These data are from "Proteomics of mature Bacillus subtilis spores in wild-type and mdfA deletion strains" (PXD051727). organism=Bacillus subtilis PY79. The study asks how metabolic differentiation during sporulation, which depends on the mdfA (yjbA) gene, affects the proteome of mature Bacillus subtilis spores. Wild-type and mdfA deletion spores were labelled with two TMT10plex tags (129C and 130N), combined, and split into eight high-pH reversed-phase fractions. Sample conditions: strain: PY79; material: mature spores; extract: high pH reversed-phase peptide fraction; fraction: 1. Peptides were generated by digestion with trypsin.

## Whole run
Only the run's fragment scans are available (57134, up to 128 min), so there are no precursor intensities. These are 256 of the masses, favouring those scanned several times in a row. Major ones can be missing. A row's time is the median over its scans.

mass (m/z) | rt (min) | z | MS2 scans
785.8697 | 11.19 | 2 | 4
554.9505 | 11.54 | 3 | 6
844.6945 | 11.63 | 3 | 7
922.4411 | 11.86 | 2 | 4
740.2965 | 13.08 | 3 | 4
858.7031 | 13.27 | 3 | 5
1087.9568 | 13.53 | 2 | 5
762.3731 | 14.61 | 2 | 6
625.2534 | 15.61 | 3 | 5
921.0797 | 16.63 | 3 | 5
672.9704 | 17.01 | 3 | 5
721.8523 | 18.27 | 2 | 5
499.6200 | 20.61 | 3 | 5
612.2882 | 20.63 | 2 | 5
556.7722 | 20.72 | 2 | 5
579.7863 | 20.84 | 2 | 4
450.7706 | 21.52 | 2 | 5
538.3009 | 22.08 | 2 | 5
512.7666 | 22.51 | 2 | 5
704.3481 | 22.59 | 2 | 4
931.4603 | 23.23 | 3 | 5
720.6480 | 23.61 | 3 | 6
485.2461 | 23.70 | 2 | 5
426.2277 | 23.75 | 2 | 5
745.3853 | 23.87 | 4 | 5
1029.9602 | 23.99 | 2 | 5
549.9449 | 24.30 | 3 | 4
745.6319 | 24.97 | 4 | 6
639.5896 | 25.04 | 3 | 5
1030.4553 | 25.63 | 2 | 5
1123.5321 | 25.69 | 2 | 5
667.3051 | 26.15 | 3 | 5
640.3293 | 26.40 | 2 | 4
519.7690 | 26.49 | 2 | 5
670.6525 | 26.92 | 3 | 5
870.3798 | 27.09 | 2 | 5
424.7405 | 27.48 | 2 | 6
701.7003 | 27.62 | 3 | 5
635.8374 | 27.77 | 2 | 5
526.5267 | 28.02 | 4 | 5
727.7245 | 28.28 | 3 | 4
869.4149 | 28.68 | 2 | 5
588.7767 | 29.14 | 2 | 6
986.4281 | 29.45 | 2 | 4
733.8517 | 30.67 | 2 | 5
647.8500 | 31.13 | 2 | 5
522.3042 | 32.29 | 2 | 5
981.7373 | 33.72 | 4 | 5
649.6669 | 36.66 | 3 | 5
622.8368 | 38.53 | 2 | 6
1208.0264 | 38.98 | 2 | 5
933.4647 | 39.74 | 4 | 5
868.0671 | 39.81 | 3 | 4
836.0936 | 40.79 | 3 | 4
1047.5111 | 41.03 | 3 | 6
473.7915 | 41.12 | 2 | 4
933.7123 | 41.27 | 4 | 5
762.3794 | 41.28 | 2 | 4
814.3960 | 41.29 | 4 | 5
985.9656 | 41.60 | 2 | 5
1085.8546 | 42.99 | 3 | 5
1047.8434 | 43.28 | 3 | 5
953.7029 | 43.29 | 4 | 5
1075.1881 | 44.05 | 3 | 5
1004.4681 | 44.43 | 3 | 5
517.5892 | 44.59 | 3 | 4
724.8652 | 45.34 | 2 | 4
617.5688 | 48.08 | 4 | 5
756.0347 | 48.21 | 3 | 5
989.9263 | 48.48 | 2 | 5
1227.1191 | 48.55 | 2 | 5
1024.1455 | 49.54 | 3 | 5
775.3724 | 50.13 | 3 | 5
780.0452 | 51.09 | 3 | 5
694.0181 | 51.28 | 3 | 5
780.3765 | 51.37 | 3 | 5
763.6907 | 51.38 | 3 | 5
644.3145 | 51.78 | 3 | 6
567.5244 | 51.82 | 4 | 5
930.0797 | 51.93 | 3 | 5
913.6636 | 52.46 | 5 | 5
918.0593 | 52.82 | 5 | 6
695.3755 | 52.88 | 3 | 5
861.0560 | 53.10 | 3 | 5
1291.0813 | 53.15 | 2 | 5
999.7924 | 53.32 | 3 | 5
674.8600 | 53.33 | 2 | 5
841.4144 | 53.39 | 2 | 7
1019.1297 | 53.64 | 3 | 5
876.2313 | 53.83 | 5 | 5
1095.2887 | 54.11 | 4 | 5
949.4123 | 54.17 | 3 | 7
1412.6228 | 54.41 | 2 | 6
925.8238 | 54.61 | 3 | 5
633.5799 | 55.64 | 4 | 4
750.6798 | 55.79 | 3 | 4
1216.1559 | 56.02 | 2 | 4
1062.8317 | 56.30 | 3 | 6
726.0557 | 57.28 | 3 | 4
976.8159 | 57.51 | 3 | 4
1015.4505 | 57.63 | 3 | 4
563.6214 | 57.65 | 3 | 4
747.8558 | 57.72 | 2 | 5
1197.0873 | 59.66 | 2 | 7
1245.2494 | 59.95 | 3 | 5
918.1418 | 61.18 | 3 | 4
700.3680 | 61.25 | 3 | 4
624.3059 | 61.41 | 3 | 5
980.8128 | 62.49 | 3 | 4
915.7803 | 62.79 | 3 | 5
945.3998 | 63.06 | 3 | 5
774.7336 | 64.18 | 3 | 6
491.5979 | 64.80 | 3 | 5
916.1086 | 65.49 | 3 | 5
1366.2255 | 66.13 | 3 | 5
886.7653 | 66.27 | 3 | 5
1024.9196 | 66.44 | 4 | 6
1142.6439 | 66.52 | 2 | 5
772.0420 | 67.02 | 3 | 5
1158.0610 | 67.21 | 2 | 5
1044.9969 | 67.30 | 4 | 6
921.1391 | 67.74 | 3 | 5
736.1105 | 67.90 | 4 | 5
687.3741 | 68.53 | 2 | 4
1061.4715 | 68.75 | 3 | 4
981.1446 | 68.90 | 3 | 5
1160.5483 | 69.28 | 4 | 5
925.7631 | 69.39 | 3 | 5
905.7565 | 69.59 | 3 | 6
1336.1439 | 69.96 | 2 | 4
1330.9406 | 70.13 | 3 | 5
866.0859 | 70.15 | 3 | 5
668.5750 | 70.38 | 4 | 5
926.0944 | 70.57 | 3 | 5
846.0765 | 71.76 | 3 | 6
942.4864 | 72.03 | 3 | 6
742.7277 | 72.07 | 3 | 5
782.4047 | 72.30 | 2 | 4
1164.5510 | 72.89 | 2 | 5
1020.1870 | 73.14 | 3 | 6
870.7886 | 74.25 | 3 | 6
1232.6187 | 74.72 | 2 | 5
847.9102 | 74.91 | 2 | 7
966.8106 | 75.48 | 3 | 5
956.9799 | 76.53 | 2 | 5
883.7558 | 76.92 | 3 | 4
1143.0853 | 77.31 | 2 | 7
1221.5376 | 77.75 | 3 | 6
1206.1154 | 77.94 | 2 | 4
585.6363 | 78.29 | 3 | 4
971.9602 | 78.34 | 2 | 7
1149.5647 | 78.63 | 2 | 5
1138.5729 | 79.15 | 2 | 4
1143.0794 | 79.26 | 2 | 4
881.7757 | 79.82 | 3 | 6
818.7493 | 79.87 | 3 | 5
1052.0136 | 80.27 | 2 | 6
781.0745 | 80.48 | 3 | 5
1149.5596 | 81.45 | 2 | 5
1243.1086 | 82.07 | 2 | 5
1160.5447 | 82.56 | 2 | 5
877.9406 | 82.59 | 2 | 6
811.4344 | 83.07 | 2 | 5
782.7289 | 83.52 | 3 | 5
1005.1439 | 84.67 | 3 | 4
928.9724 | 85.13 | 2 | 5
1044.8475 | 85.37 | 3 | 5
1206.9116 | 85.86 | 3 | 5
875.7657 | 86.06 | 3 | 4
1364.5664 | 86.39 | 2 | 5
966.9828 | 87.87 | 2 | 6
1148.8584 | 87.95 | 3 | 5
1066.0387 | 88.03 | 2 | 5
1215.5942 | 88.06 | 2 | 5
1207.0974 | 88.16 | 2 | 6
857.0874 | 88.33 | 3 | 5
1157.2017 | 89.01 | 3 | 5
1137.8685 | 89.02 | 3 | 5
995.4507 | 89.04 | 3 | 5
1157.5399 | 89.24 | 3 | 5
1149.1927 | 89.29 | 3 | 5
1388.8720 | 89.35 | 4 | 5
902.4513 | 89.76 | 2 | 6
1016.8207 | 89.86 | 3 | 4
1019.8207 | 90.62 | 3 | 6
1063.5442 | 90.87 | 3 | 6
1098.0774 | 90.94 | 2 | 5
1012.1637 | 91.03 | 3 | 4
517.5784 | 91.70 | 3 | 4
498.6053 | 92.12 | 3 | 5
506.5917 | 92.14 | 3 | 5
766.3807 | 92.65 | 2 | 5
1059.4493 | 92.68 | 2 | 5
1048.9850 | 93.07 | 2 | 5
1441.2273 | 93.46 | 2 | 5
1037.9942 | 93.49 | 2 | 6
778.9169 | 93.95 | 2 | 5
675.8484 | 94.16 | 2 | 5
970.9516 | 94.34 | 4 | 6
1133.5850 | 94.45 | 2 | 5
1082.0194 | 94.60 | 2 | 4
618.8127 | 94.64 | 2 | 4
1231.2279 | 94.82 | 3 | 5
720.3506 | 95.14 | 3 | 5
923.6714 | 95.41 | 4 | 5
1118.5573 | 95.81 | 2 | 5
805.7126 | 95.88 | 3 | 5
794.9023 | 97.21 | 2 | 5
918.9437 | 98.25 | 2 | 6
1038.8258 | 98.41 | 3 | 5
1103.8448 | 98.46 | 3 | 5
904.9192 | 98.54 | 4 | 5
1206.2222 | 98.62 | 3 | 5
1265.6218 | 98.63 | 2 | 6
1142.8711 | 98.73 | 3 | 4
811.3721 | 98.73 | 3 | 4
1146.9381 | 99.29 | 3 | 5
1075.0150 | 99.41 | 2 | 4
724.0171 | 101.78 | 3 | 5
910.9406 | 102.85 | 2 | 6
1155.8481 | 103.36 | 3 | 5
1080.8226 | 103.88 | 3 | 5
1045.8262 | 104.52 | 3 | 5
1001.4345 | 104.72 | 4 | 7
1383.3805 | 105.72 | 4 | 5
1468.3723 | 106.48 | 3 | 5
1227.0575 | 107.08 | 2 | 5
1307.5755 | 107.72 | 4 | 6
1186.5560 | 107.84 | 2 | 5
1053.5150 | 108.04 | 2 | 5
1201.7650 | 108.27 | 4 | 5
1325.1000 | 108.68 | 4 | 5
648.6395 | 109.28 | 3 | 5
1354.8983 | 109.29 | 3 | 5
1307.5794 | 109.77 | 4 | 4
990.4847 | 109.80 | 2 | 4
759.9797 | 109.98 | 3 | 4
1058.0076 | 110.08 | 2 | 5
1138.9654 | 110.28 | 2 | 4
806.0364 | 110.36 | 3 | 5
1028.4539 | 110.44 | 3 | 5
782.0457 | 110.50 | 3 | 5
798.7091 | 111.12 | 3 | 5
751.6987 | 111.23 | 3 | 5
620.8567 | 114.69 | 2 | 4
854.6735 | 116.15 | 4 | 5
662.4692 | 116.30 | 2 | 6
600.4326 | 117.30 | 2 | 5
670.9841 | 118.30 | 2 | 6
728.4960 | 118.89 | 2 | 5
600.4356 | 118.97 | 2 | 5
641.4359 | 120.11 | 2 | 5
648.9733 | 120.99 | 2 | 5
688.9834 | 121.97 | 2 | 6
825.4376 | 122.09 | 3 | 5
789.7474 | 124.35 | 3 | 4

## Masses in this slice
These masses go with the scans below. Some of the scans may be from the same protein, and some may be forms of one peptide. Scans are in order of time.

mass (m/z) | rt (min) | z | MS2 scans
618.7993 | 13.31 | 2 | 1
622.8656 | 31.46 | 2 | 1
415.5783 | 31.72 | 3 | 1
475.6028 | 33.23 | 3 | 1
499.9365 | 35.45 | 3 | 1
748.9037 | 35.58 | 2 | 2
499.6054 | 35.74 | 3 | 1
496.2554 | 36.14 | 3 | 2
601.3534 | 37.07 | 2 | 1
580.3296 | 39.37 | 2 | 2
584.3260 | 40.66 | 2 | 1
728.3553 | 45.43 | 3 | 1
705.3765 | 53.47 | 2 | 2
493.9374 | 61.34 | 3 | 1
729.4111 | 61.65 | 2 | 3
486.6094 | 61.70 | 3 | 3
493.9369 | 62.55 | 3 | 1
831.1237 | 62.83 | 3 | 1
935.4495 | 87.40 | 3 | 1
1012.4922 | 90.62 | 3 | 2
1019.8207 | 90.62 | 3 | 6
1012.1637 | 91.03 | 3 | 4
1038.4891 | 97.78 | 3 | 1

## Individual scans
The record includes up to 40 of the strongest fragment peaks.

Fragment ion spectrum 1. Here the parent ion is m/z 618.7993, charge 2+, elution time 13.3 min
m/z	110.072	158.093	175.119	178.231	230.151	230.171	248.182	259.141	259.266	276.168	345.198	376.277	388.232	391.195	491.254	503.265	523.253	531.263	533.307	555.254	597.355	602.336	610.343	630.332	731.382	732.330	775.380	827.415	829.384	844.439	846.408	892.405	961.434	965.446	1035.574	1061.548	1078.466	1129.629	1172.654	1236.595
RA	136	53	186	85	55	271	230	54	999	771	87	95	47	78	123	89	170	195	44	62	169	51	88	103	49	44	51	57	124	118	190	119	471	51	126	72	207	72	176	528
Putative IDs:
1. [+229.1629]-DGEVTDDTR [99%]
Interpreted peaks:
y1-NH3: 158.093
y1: 175.119
whole tag: 230.171
y2-NH3: 259.141
y2: 276.168
b1: 345.198
y3: 391.195
a3: 503.265
b3: 531.263
a4: 602.336
b4: 630.332
b5: 731.382
b6: 846.408
y8: 892.405
b7: 961.434
p: 1236.595

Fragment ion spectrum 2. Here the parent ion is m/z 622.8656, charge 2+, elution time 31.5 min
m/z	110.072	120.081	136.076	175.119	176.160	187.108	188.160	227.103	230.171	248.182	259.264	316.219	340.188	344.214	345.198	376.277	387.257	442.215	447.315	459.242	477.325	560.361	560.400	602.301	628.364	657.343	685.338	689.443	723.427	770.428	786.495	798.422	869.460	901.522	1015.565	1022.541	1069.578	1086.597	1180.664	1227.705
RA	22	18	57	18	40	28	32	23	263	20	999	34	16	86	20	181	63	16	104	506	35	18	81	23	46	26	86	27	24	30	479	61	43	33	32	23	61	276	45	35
Putative IDs:
1. [+229.1629]-NDPELAK[+229.1629] [99%]
Interpreted peaks:
internal PE: 227.103
whole tag: 230.171
a1: 316.219
internal PEL: 340.188
b1: 344.214
y1: 376.277
b2-NH3: 442.215
y2: 447.315
b2: 459.242
y3: 560.400
a4: 657.343
b4: 685.338
y4: 689.443
a5: 770.428
y5: 786.495
b5: 798.422
b6: 869.460
y6: 901.522

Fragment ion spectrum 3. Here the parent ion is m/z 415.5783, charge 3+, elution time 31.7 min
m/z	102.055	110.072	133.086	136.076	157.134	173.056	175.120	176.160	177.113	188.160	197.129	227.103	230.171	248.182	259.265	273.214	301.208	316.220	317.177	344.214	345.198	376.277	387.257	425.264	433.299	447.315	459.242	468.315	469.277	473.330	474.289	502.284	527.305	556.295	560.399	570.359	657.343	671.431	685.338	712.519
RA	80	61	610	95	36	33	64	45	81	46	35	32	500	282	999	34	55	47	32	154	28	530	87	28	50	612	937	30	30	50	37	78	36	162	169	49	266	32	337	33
The same neutral mass as scan 2, at another charge and at about the same time. Shared peaks include scan 2's b1, b2, b4, y1, y2 and y3.
Putative IDs:
1. [+229.1629]-NDPELAK[+229.1629] [99%]
Interpreted peaks:
imm. E: 102.055
internal PE: 227.103
whole tag: 230.171
a1: 316.220
b1: 344.214
y1: 376.277
y2: 447.315
b2: 459.242
b3: 556.295
y3: 560.399
a4: 657.343
y4-H2O: 671.431
b4: 685.338

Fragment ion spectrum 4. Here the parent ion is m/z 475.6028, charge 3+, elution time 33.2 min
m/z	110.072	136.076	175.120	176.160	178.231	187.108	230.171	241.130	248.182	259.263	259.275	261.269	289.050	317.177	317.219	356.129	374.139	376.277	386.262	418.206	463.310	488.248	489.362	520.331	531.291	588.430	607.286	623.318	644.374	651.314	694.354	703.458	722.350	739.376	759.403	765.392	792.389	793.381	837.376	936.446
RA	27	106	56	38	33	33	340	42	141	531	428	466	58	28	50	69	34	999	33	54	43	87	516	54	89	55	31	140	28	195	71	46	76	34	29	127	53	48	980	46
Putative IDs:
1. TRETYADVIK[+229.1629] [99%]
Interpreted peaks:
imm. Y: 136.076
whole tag: 230.171
b2-NH3: 241.130
y1: 376.277
b4: 488.248
y2: 489.362
y3: 588.430
a5: 623.318
b5: 651.314
a6: 694.354
y4: 703.458
b6: 722.350
b7: 837.376
b8: 936.446

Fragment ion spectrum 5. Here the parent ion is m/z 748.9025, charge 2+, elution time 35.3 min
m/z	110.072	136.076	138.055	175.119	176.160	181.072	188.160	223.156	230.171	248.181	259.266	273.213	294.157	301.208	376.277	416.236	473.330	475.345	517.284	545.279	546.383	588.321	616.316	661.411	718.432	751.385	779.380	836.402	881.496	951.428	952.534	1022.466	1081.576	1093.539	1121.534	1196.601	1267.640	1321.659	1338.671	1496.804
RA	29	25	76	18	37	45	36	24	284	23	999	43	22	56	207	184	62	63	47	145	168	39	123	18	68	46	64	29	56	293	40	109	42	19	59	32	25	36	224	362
Putative IDs:
1. [+229.1629]-ADEAYGDAVK[+229.1629] [99%]
Interpreted peaks:
imm. Y: 136.076
whole tag: 230.171
a1: 273.213
b1: 301.208
y1: 376.277
b2: 416.236
y2: 475.345
a3: 517.284
b3: 545.279
y3: 546.383
a4: 588.321
b4: 616.316
y4: 661.411
y5: 718.432
a5: 751.385
b5: 779.380
b6: 836.402
y6: 881.496
b7: 951.428
y7: 952.534
b8: 1022.466
y8: 1081.576
a9: 1093.539
b9: 1121.534
y9: 1196.601
p: 1496.804

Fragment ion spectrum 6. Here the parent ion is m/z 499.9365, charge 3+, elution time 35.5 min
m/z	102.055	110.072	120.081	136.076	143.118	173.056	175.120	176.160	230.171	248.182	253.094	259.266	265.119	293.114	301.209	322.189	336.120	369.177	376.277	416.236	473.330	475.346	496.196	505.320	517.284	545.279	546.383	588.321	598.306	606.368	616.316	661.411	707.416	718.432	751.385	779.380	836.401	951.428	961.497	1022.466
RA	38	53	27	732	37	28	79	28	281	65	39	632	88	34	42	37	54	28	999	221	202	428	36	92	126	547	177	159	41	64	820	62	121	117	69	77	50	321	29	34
Putative IDs:
1. [+229.1629]-ADEAYGDAVK[+229.1629] isolated at M+1 [99%]
Interpreted peaks:
imm. E: 102.055
imm. Y: 136.076
internal GD: 173.056
whole tag: 230.171
b1: 301.209
internal YGD: 336.120
y1: 376.277
b2: 416.236
y2: 475.346
a3: 517.284
b3: 545.279
y3: 546.383
a4: 588.321
b4-H2O: 598.306
b4: 616.316
y4: 661.411
y5: 718.432
a5: 751.385
b5: 779.380
b6: 836.401
b7: 951.428
b8: 1022.466

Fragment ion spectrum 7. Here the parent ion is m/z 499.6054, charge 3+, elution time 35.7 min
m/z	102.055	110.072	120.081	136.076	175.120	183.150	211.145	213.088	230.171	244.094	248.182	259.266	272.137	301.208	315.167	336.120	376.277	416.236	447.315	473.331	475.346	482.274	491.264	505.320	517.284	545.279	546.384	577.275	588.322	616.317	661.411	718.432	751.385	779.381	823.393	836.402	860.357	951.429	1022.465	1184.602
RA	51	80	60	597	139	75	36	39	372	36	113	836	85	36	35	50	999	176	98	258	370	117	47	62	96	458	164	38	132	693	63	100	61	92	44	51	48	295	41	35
The same neutral mass as scan 5, in a different charge state and at about the same time. Recurring here: that scan's b6, b7, b8, y1, y2, y3, y4 and y5.
Putative IDs:
1. [+229.1629]-ADEAYGDAVK[+229.1629] [99%]
Interpreted peaks:
imm. E: 102.055
imm. Y: 136.076
whole tag: 230.171
internal GDA: 244.094
b1: 301.208
internal YGD: 336.120
y1: 376.277
b2: 416.236
y2: 475.346
a3: 517.284
b3: 545.279
y3: 546.384
a4: 588.322
b4: 616.317
y4: 661.411
y5: 718.432
a5: 751.385
b5: 779.381
b6: 836.402
b7: 951.429
b8: 1022.465

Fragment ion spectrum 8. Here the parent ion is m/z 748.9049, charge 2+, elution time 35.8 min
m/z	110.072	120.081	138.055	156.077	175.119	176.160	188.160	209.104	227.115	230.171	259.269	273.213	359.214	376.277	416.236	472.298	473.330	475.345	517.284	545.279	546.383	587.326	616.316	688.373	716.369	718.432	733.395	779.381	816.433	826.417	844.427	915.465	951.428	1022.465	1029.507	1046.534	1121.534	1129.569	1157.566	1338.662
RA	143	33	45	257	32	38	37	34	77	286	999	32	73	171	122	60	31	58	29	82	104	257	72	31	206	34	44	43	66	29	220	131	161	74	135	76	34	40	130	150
Same neutral mass as scan 7, in a different charge state and at about the same time. Recurring here: that scan's b4, b5, b7, b8, y1, y2, y3 and y5.
Putative IDs:
1. [+229.1629]-ADEAYGDAVK[+229.1629] [99%]
Interpreted peaks:
whole tag: 230.171
a1: 273.213
y1: 376.277
b2: 416.236
y2: 475.345
a3: 517.284
b3: 545.279
y3: 546.383
b4: 616.316
y5: 718.432
b5: 779.381
b7: 951.428
b8: 1022.465
b9: 1121.534

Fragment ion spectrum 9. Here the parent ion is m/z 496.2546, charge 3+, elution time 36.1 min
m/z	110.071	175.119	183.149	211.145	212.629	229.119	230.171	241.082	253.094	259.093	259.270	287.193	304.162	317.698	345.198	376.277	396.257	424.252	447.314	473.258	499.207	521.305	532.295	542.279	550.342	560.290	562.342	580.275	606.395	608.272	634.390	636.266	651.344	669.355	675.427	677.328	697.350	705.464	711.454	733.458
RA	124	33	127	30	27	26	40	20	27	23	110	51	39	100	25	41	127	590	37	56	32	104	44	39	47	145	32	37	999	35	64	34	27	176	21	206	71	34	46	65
Putative IDs:
1. [+229.1629]-DQSHLPFEER [99%]
Interpreted peaks:
imm. H: 110.071
y1: 175.119
whole tag: 230.171
y2: 304.162
b1: 345.198
b2: 473.258
a3: 532.295
b3-H2O: 542.279
b3: 560.290
y4: 580.275
a4: 669.355
y5: 677.328
b4: 697.350

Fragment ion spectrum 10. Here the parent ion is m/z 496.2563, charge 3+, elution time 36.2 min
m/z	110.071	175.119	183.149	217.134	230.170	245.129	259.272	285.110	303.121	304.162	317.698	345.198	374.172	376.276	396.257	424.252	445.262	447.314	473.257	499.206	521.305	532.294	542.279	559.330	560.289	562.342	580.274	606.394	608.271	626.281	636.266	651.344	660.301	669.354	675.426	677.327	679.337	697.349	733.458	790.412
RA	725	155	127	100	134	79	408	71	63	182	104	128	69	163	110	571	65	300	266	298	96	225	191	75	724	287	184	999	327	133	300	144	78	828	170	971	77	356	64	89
Same precursor as scan 9 and at about the same time. Recurring here: that scan's b1, b2, b3, b4, y1, y2, y4 and y5.
Putative IDs:
1. [+229.1629]-DQSHLPFEER [99%]
Interpreted peaks:
imm. H: 110.071
y1: 175.119
internal PF-CO: 217.134
whole tag: 230.170
internal PF: 245.129
y2: 304.162
b1: 345.198
internal PFE: 374.172
a2: 445.262
b2: 473.257
a3: 532.294
b3-H2O: 542.279
b3: 560.289
y4: 580.274
y5-NH3: 660.301
a4: 669.354
y5: 677.327
b4-H2O: 679.337
b4: 697.349
y6: 790.412

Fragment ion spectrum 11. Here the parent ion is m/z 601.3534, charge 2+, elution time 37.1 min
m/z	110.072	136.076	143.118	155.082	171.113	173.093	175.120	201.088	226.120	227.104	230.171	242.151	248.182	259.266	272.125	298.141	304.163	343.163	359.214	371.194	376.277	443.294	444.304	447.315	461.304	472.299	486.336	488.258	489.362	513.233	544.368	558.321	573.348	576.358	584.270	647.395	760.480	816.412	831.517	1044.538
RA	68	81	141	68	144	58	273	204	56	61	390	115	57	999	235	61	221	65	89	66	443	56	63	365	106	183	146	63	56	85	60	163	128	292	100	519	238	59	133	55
Putative IDs:
1. AVAEALAEAK[+229.1629] [99%]
Interpreted peaks:
a2: 143.118
b2: 171.113
whole tag: 230.171
b3: 242.151
internal AEA: 272.125
b4: 371.194
y1: 376.277
y2: 447.315
y3: 576.358
y4: 647.395
y5: 760.480
y6: 831.517

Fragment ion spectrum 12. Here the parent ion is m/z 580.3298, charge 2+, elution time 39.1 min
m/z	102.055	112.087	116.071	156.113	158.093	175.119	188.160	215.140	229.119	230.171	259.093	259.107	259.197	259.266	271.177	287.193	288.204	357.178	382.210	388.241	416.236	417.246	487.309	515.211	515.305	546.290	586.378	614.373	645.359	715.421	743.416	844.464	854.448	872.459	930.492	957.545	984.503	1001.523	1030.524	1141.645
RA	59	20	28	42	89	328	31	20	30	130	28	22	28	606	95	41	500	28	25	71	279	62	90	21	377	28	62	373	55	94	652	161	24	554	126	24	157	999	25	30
Putative IDs:
1. [+229.1629]-GEVVEELR [99%]
Interpreted peaks:
imm. E: 102.055
imm. R-NH3: 112.087
y1-NH3: 158.093
y1: 175.119
internal EV: 229.119
whole tag: 230.171
internal EE: 259.093
a1: 259.197
y2-NH3: 271.177
b1: 287.193
y2: 288.204
a2: 388.241
b2: 416.236
y3: 417.246
a3: 487.309
b3: 515.305
y4: 546.290
a4: 586.378
b4: 614.373
y5: 645.359
a5: 715.421
b5: 743.416
a6: 844.464
b6-H2O: 854.448
b6: 872.459

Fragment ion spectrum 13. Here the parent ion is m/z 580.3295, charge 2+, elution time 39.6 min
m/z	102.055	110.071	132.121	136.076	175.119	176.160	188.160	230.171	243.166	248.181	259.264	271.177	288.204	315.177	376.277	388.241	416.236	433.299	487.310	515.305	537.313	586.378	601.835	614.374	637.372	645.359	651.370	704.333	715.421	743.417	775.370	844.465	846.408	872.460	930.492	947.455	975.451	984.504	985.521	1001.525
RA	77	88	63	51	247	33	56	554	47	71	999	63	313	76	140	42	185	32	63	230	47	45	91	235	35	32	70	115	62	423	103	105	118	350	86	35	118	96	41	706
Same precursor as scan 12. Recurring here: scan 12's b2, b3, b4, b5, b6, y1, y2 and y5.
Putative IDs:
1. [+229.1629]-GEVVEELR [99%]
Interpreted peaks:
imm. E: 102.055
y1: 175.119
whole tag: 230.171
y2-NH3: 271.177
y2: 288.204
a2: 388.241
b2: 416.236
a3: 487.310
b3: 515.305
a4: 586.378
b4: 614.374
y5: 645.359
a5: 715.421
b5: 743.417
a6: 844.465
b6: 872.460

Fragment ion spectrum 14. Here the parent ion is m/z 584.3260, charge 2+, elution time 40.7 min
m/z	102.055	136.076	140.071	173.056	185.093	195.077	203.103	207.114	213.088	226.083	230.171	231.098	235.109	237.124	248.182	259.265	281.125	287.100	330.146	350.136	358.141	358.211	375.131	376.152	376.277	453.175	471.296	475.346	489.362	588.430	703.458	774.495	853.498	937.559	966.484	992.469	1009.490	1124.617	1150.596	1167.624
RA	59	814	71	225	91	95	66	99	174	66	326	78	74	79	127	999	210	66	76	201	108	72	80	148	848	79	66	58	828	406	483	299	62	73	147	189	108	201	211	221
Compared with scan 4, the neutral mass is about 257.15 Da lighter. Recurring here: that scan's y1, y2, y3 and y4. Shifted by that mass: scan 4's b4 to 231.098 (b2 here).
Putative IDs:
1. ETYADVIK[+229.1629] [99%]
Interpreted peaks:
a1: 102.055
imm. Y: 136.076
a2: 203.103
internal YA-CO: 207.114
b2-H2O: 213.088
whole tag: 230.171
b2: 231.098
internal YA: 235.109
internal YAD: 350.136
b3-H2O: 376.152
y1: 376.277
y2: 489.362
y3: 588.430
y4: 703.458
y5: 774.495
y6: 937.559

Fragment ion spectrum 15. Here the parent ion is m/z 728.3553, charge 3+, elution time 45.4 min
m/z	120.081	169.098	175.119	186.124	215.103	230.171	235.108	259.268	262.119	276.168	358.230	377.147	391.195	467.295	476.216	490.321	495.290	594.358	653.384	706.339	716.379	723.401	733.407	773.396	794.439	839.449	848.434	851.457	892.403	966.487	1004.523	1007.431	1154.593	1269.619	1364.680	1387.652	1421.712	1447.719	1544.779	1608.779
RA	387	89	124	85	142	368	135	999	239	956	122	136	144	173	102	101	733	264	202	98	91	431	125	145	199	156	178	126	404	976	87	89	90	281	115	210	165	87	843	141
Against scan 1, this peptide measures about 946.46 Da heavier. Shared peaks include scan 1's y1, y2, y3 and y8.
Putative IDs:
1. VDFNVPM[+15.9949]K[+229.1629]DGEVTDDTR [98%]
Interpreted peaks:
imm. F: 120.081
y1: 175.119
b2: 215.103
whole tag: 230.171
y2: 276.168
internal DFN: 377.147
y3: 391.195
b4: 476.216
y6: 706.339
y8: 892.403
y9: 1007.431
y10: 1364.680
y11-CH4SO: 1447.719
y12-CH4SO: 1544.779
y12: 1608.779

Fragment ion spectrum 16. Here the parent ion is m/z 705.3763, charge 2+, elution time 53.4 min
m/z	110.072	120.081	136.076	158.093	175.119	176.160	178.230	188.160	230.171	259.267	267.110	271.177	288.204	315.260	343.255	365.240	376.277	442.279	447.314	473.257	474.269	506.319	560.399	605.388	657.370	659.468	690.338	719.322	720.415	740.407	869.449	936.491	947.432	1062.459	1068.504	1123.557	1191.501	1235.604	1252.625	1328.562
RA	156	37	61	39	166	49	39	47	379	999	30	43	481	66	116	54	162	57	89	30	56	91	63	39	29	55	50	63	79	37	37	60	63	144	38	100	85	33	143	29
Putative IDs:
1. [+229.1629]-LYVDTDADLR [99%]
Interpreted peaks:
imm. Y: 136.076
y1-NH3: 158.093
y1: 175.119
whole tag: 230.171
y2-NH3: 271.177
y2: 288.204
a1: 315.260
b1: 343.255
y4: 474.269
b2: 506.319
b3: 605.388
y6: 690.338
b4: 720.415
b6: 936.491

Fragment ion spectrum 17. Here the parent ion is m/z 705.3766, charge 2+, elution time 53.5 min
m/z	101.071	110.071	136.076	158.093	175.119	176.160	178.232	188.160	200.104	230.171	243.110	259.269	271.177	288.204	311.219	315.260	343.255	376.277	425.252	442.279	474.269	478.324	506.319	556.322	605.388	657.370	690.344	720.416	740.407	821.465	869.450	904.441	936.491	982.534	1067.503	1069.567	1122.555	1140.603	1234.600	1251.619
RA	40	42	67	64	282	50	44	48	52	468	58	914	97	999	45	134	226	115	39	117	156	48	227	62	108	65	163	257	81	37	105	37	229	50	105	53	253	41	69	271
The same precursor as scan 16 and at about the same time. Shared peaks include that scan's b2, b3, b4, b6, y1, y2, y4 and y6.
Putative IDs:
1. [+229.1629]-LYVDTDADLR [99%]
Interpreted peaks:
imm. Y: 136.076
y1-NH3: 158.093
y1: 175.119
whole tag: 230.171
y2-NH3: 271.177
y2: 288.204
a1: 315.260
b1: 343.255
y4: 474.269
a2: 478.324
b2: 506.319
b3: 605.388
y6: 690.344
b4: 720.416
b5: 821.465
y8: 904.441
b6: 936.491
y9: 1067.503
b8: 1122.555

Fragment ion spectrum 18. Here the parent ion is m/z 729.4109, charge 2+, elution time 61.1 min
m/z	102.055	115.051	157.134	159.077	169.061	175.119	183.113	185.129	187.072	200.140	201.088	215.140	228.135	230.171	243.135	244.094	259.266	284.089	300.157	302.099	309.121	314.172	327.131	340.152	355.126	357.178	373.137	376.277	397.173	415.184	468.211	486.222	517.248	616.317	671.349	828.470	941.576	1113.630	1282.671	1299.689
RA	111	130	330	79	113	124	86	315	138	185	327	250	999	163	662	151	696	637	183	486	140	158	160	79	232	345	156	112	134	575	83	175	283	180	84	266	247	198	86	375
Putative IDs:
1. [+229.1629]-DGDVLVLENVR [90%]
Interpreted peaks:
imm. E: 102.055
y1: 175.119
whole tag: 230.171
b3: 517.248
b4: 616.317
b6: 828.470
y8: 941.576
y10: 1113.630

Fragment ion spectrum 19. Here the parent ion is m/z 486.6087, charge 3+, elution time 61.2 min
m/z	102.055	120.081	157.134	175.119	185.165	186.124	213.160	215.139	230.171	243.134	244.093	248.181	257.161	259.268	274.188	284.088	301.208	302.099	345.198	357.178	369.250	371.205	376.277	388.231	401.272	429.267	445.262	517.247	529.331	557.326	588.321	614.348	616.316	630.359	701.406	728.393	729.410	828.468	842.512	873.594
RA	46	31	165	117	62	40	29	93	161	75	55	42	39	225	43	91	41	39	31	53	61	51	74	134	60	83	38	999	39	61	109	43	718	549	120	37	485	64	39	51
The same neutral mass as scan 18, at another charge and at about the same time. Shared peaks include that scan's b3, b4, b6 and y1.
Putative IDs:
1. [+229.1629]-DGDVLVLENVR [99%]
Interpreted peaks:
imm. E: 102.055
y1: 175.119
internal VL-CO: 185.165
internal VL: 213.160
internal LE-CO: 215.139
whole tag: 230.171
internal LE: 243.134
internal EN: 244.093
y2-NH3: 257.161
y2: 274.188
b1: 345.198
internal LEN: 357.178
y3-NH3: 371.205
y3: 388.231
b3: 517.247
a4: 588.321
b4: 616.316
y5: 630.359
p++: 729.410
b6: 828.468
y7: 842.512

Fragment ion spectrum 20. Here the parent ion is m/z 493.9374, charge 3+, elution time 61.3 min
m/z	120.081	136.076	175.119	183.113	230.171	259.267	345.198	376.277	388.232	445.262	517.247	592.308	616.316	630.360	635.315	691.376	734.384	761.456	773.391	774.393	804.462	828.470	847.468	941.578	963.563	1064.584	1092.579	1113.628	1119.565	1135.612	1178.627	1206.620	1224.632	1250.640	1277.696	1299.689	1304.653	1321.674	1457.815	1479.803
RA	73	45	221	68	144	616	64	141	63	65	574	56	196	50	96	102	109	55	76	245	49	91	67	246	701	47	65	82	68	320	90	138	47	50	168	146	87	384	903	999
Relative to scan 18, the neutral mass is about 21.98 Da heavier. Recurring here: scan 18's b3, b4, b6 and y1. Shifted by that mass: scan 18's y8 to 963.563, y10 to 1135.612.
Putative IDs:
1. [+229.1629]-DGDVLVLENVR plus a sodium ion in place of a proton (+21.982 Da), site not determined [90%]
Interpreted peaks:
y1: 175.119
whole tag: 230.171
b1: 345.198
y3: 388.232
b3: 517.247
b4: 616.316
y5-NH3: 635.315
y6-NH3: 734.384
b6: 828.470
y7-NH3: 847.468
y8: 963.563
a8: 1064.584
b8: 1092.579
y10: 1135.612
a9: 1178.627
b9: 1206.620
p: 1479.803

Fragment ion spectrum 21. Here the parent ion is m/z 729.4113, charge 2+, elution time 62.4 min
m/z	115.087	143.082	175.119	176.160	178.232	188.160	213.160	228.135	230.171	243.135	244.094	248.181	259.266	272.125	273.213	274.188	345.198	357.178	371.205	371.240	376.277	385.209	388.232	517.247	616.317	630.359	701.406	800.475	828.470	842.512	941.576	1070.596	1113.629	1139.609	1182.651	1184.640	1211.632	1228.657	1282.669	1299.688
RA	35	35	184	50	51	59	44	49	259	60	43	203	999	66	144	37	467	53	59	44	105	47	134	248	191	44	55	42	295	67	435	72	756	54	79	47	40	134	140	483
Same precursor as scan 18. Shared peaks include scan 18's b3, b4, b6, y1, y8 and y10.
Putative IDs:
1. [+229.1629]-DGDVLVLENVR [99%]
Interpreted peaks:
y1: 175.119
internal VL: 213.160
whole tag: 230.171
internal LE: 243.135
internal EN: 244.094
internal GDV: 272.125
y2: 274.188
b1: 345.198
internal LEN: 357.178
y3-NH3: 371.205
internal GDVL: 385.209
y3: 388.232
b3: 517.247
b4: 616.317
y5: 630.359
a6: 800.475
b6: 828.470
y7: 842.512
y8: 941.576
b8: 1070.596
y10: 1113.629
b9: 1184.640

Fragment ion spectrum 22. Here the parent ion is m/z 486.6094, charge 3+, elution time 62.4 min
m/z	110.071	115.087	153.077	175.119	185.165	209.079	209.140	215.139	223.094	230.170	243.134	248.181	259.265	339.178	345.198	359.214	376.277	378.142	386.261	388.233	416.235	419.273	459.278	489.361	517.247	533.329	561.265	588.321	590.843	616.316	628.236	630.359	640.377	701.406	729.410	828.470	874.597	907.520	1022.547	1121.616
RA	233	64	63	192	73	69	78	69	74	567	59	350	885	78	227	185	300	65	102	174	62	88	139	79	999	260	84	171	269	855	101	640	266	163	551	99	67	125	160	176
The same neutral mass as scan 18, in a different charge state. The peaks in common include scan 18's b3, b4, b6 and y1.
Putative IDs:
1. [+229.1629]-DGDVLVLENVR [99%]
Interpreted peaks:
y1: 175.119
internal LE-CO: 215.139
whole tag: 230.170
internal LE: 243.134
b1: 345.198
y3: 388.233
b3: 517.247
a4: 588.321
b4: 616.316
y5: 630.359
p++: 729.410
b6: 828.470

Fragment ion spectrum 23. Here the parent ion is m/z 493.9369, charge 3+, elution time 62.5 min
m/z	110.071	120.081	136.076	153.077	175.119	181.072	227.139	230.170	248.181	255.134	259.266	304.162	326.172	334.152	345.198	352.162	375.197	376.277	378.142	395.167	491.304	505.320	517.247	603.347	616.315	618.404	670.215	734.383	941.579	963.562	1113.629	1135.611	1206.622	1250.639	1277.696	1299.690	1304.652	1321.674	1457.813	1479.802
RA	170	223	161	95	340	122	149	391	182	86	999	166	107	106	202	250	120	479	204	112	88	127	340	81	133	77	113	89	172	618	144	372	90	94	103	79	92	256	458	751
Same precursor as scan 20. The peaks in common include that scan's b1, b3, b4, b9, y1, y8 and y10.
Putative IDs:
1. [+229.1629]-DGDVLVLENVR with a sodium ion in place of a proton (+21.982 Da) (unlocalised) [90%]
Interpreted peaks:
y1: 175.119
whole tag: 230.170
b1: 345.198
b3: 517.247
b4: 616.315
y6-NH3: 734.383
y8: 963.562
y10: 1135.611
b9: 1206.622
p: 1479.802

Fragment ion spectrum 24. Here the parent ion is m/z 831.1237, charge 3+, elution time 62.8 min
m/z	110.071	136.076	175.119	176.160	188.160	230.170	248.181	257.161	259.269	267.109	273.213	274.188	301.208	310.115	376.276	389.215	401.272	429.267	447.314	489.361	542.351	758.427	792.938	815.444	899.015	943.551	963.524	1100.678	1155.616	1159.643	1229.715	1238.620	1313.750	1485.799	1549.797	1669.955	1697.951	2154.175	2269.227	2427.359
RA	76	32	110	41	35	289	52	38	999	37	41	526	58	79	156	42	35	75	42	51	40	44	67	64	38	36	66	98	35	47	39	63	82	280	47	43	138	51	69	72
Putative IDs:
1. [+229.1629]-AQISEM[+15.9949]K[+229.1629]DGDVLVLEN[+0.9840]VR [90%]
Interpreted peaks:
y1: 175.119
whole tag: 230.170
y2-NH3: 257.161
a1: 273.213
y2: 274.188
b1: 301.208
y3: 389.215
a2: 401.272
b2: 429.267
b3: 542.351
b5: 758.427
b8-CH4SO: 1313.750
b10-CH4SO: 1485.799
b10: 1549.797
b12-CH4SO: 1697.951
b16-CH4SO: 2154.175

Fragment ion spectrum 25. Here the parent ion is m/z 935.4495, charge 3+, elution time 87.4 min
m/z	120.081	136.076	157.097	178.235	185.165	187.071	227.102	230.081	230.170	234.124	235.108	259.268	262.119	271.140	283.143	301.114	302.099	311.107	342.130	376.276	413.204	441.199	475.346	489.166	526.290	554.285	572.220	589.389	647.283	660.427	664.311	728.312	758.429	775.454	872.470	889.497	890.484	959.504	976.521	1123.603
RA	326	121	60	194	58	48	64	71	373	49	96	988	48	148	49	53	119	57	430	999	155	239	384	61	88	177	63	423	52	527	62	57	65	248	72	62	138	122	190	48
Putative IDs:
1. GVNFYM[+15.9949]PEDVLVADDFSNDANVK[+229.1629] [99%]
Interpreted peaks:
imm. F: 120.081
imm. Y: 136.076
b2: 157.097
internal AD: 187.071
internal PE: 227.102
whole tag: 230.170
internal NF-CO: 234.124
internal FS: 235.108
internal NF: 262.119
b3: 271.140
internal NDA: 301.114
internal ADD: 302.099
internal YM[+15.9949]: 311.107
internal PED: 342.130
y1: 376.276
internal PEDV: 441.199
y2: 475.346
internal M[+15.9949]PED: 489.166
internal PEDVL: 554.285
internal NFYM[+15.9949]: 572.220
y3: 589.389
y4: 660.427
b6-CH4SO: 664.311
b6: 728.312
y5-NH3: 758.429
y5: 775.454
y6-NH3: 872.470
y6: 889.497
y7-NH3: 959.504
y7: 976.521
y8: 1123.603

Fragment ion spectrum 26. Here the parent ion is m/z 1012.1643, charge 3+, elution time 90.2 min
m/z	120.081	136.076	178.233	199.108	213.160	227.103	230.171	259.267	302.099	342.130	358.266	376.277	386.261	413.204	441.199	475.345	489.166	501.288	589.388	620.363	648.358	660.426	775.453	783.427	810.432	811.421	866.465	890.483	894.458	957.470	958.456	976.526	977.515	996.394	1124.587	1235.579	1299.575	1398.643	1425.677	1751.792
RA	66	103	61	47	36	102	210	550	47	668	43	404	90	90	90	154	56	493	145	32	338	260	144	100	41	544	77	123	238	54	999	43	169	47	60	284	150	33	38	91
Compared with scan 25, this peptide measures about 230.14 Da heavier. Shared peaks include scan 25's y1, y2, y3, y4, y5 and y7. Shifted by that mass: that scan's b3 to 501.288, b6 to 958.456.
Putative IDs:
1. [+229.1629]-GVN[+0.9840]FYM[+15.9949]PEDVLVADDFSNDANVK[+229.1629] [99%]
Interpreted peaks:
imm. F: 120.081
imm. Y: 136.076
internal PE-CO: 199.108
internal VL: 213.160
internal PE: 227.103
whole tag: 230.171
internal ADD: 302.099
internal PED: 342.130
a2: 358.266
y1: 376.277
b2: 386.261
internal PEDV: 441.199
y2: 475.345
internal M[+15.9949]PED: 489.166
b3: 501.288
y3: 589.388
a4: 620.363
b4: 648.358
y4: 660.426
y5: 775.453
a5: 783.427
b5: 811.421
b6-CH4SO: 894.458
b6: 958.456
y7: 976.526
b9-CH4SO: 1235.579
b9: 1299.575
b10: 1398.643

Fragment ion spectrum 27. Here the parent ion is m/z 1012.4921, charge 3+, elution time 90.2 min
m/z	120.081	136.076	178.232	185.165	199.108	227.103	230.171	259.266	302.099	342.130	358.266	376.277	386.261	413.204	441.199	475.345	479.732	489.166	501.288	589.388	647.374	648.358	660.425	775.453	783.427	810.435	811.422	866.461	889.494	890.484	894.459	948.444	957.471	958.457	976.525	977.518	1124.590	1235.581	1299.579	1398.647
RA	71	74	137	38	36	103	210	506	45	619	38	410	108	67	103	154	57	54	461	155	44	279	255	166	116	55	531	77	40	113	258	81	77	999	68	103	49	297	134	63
Relative to scan 26, this peptide measures about 0.98 Da heavier. The peaks in common include that scan's b6, b9, b10, y1, y2, y3, y4 and y5. Moved by the same mass: that scan's y7 to 977.518.
Putative IDs:
1. [+229.1629]-GVN[+0.9840]FYM[+15.9949]PEDVLVADDFSN[+0.9840]DANVK[+229.1629] [98%]
Interpreted peaks:
imm. F: 120.081
imm. Y: 136.076
internal PE-CO: 199.108
internal PE: 227.103
whole tag: 230.171
internal ADD: 302.099
internal PED: 342.130
a2: 358.266
y1: 376.277
b2: 386.261
internal PEDV: 441.199
y2: 475.345
internal M[+15.9949]PED: 489.166
b3: 501.288
y3: 589.388
b4: 648.358
y4: 660.425
y5: 775.453
a5: 783.427
b5: 811.422
y6: 890.484
b6-CH4SO: 894.459
b6: 958.457
y7: 977.518
y8: 1124.590
b9-CH4SO: 1235.581
b9: 1299.579
b10: 1398.647

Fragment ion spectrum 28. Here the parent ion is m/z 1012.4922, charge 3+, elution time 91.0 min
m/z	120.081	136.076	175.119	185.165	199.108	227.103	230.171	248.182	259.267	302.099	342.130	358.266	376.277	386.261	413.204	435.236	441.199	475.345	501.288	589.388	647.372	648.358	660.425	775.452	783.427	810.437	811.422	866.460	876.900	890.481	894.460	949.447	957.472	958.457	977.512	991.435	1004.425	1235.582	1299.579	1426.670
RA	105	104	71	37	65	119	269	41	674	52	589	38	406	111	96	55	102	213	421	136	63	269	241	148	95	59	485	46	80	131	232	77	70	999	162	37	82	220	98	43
Same precursor as scan 27. The peaks in common include scan 27's b9, y1, y2, y3, y4, y5, y6 and y7.
Putative IDs:
1. [+229.1629]-GVN[+0.9840]FYM[+15.9949]PEDVLVADDFSN[+0.9840]DANVK[+229.1629] [99%]
Interpreted peaks:
imm. F: 120.081
imm. Y: 136.076
internal PE-CO: 199.108
internal PE: 227.103
whole tag: 230.171
internal ADD: 302.099
internal PED: 342.130
a2: 358.266
y1: 376.277
b2: 386.261
internal PEDV: 441.199
y2: 475.345
b3: 501.288
y3: 589.388
b4: 648.358
y4: 660.425
y5: 775.452
a5: 783.427
b5: 811.422
y6: 890.481
b6-CH4SO: 894.460
b6: 958.457
y7: 977.512
b9-CH4SO: 1235.582
b9: 1299.579

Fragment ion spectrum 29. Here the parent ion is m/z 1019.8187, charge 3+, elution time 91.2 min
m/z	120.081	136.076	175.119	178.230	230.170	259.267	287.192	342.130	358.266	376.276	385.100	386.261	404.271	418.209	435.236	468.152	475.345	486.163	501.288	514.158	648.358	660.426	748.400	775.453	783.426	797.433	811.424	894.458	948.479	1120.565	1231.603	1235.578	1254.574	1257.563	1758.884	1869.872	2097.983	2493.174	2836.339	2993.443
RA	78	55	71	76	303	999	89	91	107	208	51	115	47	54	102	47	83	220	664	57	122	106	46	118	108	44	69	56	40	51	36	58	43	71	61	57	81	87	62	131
Putative IDs:
1. [+229.1629]-GVNFYM[+15.9949]PEDVLVADDFSNDANVK[+229.1629] plus an aluminium ion in place of three protons (+23.958 Da), site not determined [40%]
Interpreted peaks:
imm. F: 120.081
imm. Y: 136.076
whole tag: 230.170
b1: 287.192
a2: 358.266
y1: 376.276
b2: 386.261
y2: 475.345
y4: 660.426
y5: 775.453

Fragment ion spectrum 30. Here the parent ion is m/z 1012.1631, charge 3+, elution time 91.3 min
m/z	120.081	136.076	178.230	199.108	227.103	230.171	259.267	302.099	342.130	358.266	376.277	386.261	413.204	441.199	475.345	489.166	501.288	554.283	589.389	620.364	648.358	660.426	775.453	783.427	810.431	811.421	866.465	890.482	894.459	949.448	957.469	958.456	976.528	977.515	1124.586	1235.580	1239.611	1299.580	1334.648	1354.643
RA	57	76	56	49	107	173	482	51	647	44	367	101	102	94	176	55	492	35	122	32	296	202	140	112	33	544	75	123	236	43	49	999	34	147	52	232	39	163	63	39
Same precursor as scan 26. Recurring here: that scan's b6, b9, y1, y2, y3, y4, y5 and y7.
Putative IDs:
1. [+229.1629]-GVN[+0.9840]FYM[+15.9949]PEDVLVADDFSNDANVK[+229.1629] [99%]
Interpreted peaks:
imm. F: 120.081
imm. Y: 136.076
internal PE-CO: 199.108
internal PE: 227.103
whole tag: 230.171
internal ADD: 302.099
internal PED: 342.130
a2: 358.266
y1: 376.277
b2: 386.261
internal PEDV: 441.199
y2: 475.345
internal M[+15.9949]PED: 489.166
b3: 501.288
internal PEDVL: 554.283
y3: 589.389
a4: 620.364
b4: 648.358
y4: 660.426
y5: 775.453
a5: 783.427
b5: 811.421
b6-CH4SO: 894.459
b6: 958.456
y7: 976.528
b9-CH4SO: 1235.580
b9: 1299.580
b10-CH4SO: 1334.648

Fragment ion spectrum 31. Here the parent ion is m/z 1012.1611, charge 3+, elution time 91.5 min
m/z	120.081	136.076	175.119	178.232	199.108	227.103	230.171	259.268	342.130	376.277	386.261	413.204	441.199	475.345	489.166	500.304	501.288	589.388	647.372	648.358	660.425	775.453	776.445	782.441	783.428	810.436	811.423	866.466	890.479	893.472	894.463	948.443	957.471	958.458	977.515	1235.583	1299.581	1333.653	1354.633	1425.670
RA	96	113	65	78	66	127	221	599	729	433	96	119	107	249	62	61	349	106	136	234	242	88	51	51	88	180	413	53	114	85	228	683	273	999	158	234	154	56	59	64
Same precursor as scan 30 and at about the same time. A modification may sit on another residue here, which would move the fragments between the two sites. The peaks in common include that scan's b2, y1, y2, y3, y4 and y5.
Putative IDs:
1. [+229.1629]-GVNFYM[+15.9949]PEDVLVADDFSN[+0.9840]DANVK[+229.1629] [98%]
Interpreted peaks:
imm. F: 120.081
imm. Y: 136.076
whole tag: 230.171
internal PED: 342.130
y1: 376.277
b2: 386.261
internal PEDV: 441.199
y2: 475.345
internal M[+15.9949]PED: 489.166
b3: 500.304
y3: 589.388
b4: 647.372
y4: 660.425
y5: 775.453
a5: 782.441
b5: 810.436
y6: 890.479
b6-CH4SO: 893.472
b6: 957.471
y7: 977.515
y10: 1354.633
y11: 1425.670

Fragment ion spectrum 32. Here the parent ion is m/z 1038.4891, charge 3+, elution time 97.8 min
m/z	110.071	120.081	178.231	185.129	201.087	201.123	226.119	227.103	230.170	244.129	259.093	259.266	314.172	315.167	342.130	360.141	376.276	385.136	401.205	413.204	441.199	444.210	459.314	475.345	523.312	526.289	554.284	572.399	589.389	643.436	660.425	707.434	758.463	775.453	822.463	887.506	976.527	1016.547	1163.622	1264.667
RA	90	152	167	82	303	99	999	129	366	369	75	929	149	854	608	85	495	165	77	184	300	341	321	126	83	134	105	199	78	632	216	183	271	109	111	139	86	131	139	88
Against scan 25, this peptide measures about 309.12 Da heavier. Recurring here: scan 25's y1, y2, y3, y4, y5 and y7.
Putative IDs:
1. [+229.1629]-GVNFY[+79.9663]M[+15.9949]PEDVLVADDFSNDANVK[+229.1629] [90%]
Interpreted peaks:
imm. F: 120.081
whole tag: 230.170
y1: 376.276
y2: 475.345
y3: 589.389
y4: 660.425
y5: 775.453
y7: 976.527

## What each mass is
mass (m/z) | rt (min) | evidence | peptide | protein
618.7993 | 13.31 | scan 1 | [+229.1629]-DGEVTDDTR | pgk
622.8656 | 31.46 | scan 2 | [+229.1629]-NDPELAK[+229.1629] | pgk
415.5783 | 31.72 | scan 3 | [+229.1629]-NDPELAK[+229.1629] | pgk
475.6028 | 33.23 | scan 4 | TRETYADVIK[+229.1629] | pgk
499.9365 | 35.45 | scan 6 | [+229.1629]-ADEAYGDAVK[+229.1629] isolated at M+1 | pgk
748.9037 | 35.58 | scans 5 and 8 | [+229.1629]-ADEAYGDAVK[+229.1629] | pgk
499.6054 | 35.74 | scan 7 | [+229.1629]-ADEAYGDAVK[+229.1629] | pgk
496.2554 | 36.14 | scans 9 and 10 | [+229.1629]-DQSHLPFEER | udk
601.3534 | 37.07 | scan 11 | AVAEALAEAK[+229.1629] | pgk
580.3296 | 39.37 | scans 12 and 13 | [+229.1629]-GEVVEELR | pgk
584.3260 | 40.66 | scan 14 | ETYADVIK[+229.1629] | pgk
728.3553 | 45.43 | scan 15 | VDFNVPM[+15.9949]K[+229.1629]DGEVTDDTR | pgk
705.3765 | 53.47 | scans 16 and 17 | [+229.1629]-LYVDTDADLR | udk
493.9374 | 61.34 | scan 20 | [+229.1629]-DGDVLVLENVR plus a sodium ion in place of a proton (+21.982 Da), site not determined | pgk
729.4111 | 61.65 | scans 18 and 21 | [+229.1629]-DGDVLVLENVR | pgk
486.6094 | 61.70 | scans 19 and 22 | [+229.1629]-DGDVLVLENVR | pgk
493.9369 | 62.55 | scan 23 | [+229.1629]-DGDVLVLENVR + a sodium ion in place of a proton (+21.982 Da) (site open) | pgk
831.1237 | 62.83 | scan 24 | [+229.1629]-AQISEM[+15.9949]K[+229.1629]DGDVLVLEN[+0.9840]VR | pgk
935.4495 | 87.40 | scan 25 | GVNFYM[+15.9949]PEDVLVADDFSNDANVK[+229.1629] | pgk
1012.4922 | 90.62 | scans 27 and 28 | [+229.1629]-GVN[+0.9840]FYM[+15.9949]PEDVLVADDFSN[+0.9840]DANVK[+229.1629] | pgk
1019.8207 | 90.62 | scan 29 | [+229.1629]-GVNFYM[+15.9949]PEDVLVADDFSNDANVK[+229.1629] with an aluminium ion in place of three protons (+23.958 Da); the site is not settled (only a guess) | pgk, if the peptide is right
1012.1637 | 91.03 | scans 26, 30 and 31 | [+229.1629]-GVN[+0.9840]FYM[+15.9949]PEDVLVADDFSNDANVK[+229.1629] | pgk
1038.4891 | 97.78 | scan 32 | [+229.1629]-GVNFY[+79.9663]M[+15.9949]PEDVLVADDFSNDANVK[+229.1629] | pgk

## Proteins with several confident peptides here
- Scans 1, 2, 3, 4, 5, 6, 7, 8, 11, 12, 13, 14, 15, 18, 19, 20, 21, 22, 23, 24, 25, 26, 27, 28, 30, 31 and 32: 11 peptides of Phosphoglycerate kinase (pgk, P40924). These scans cover residues 20-36, 65-72, 91-118, 126-132, 257-279, 299-308 and 333-342 of its 394 residues. Scan 29 may belong here too.
- Scans 9, 10, 16 and 17: 2 peptides of Uridine kinase (udk, O32033). These scans cover residues 45-54 and 129-138 of its 211 residues.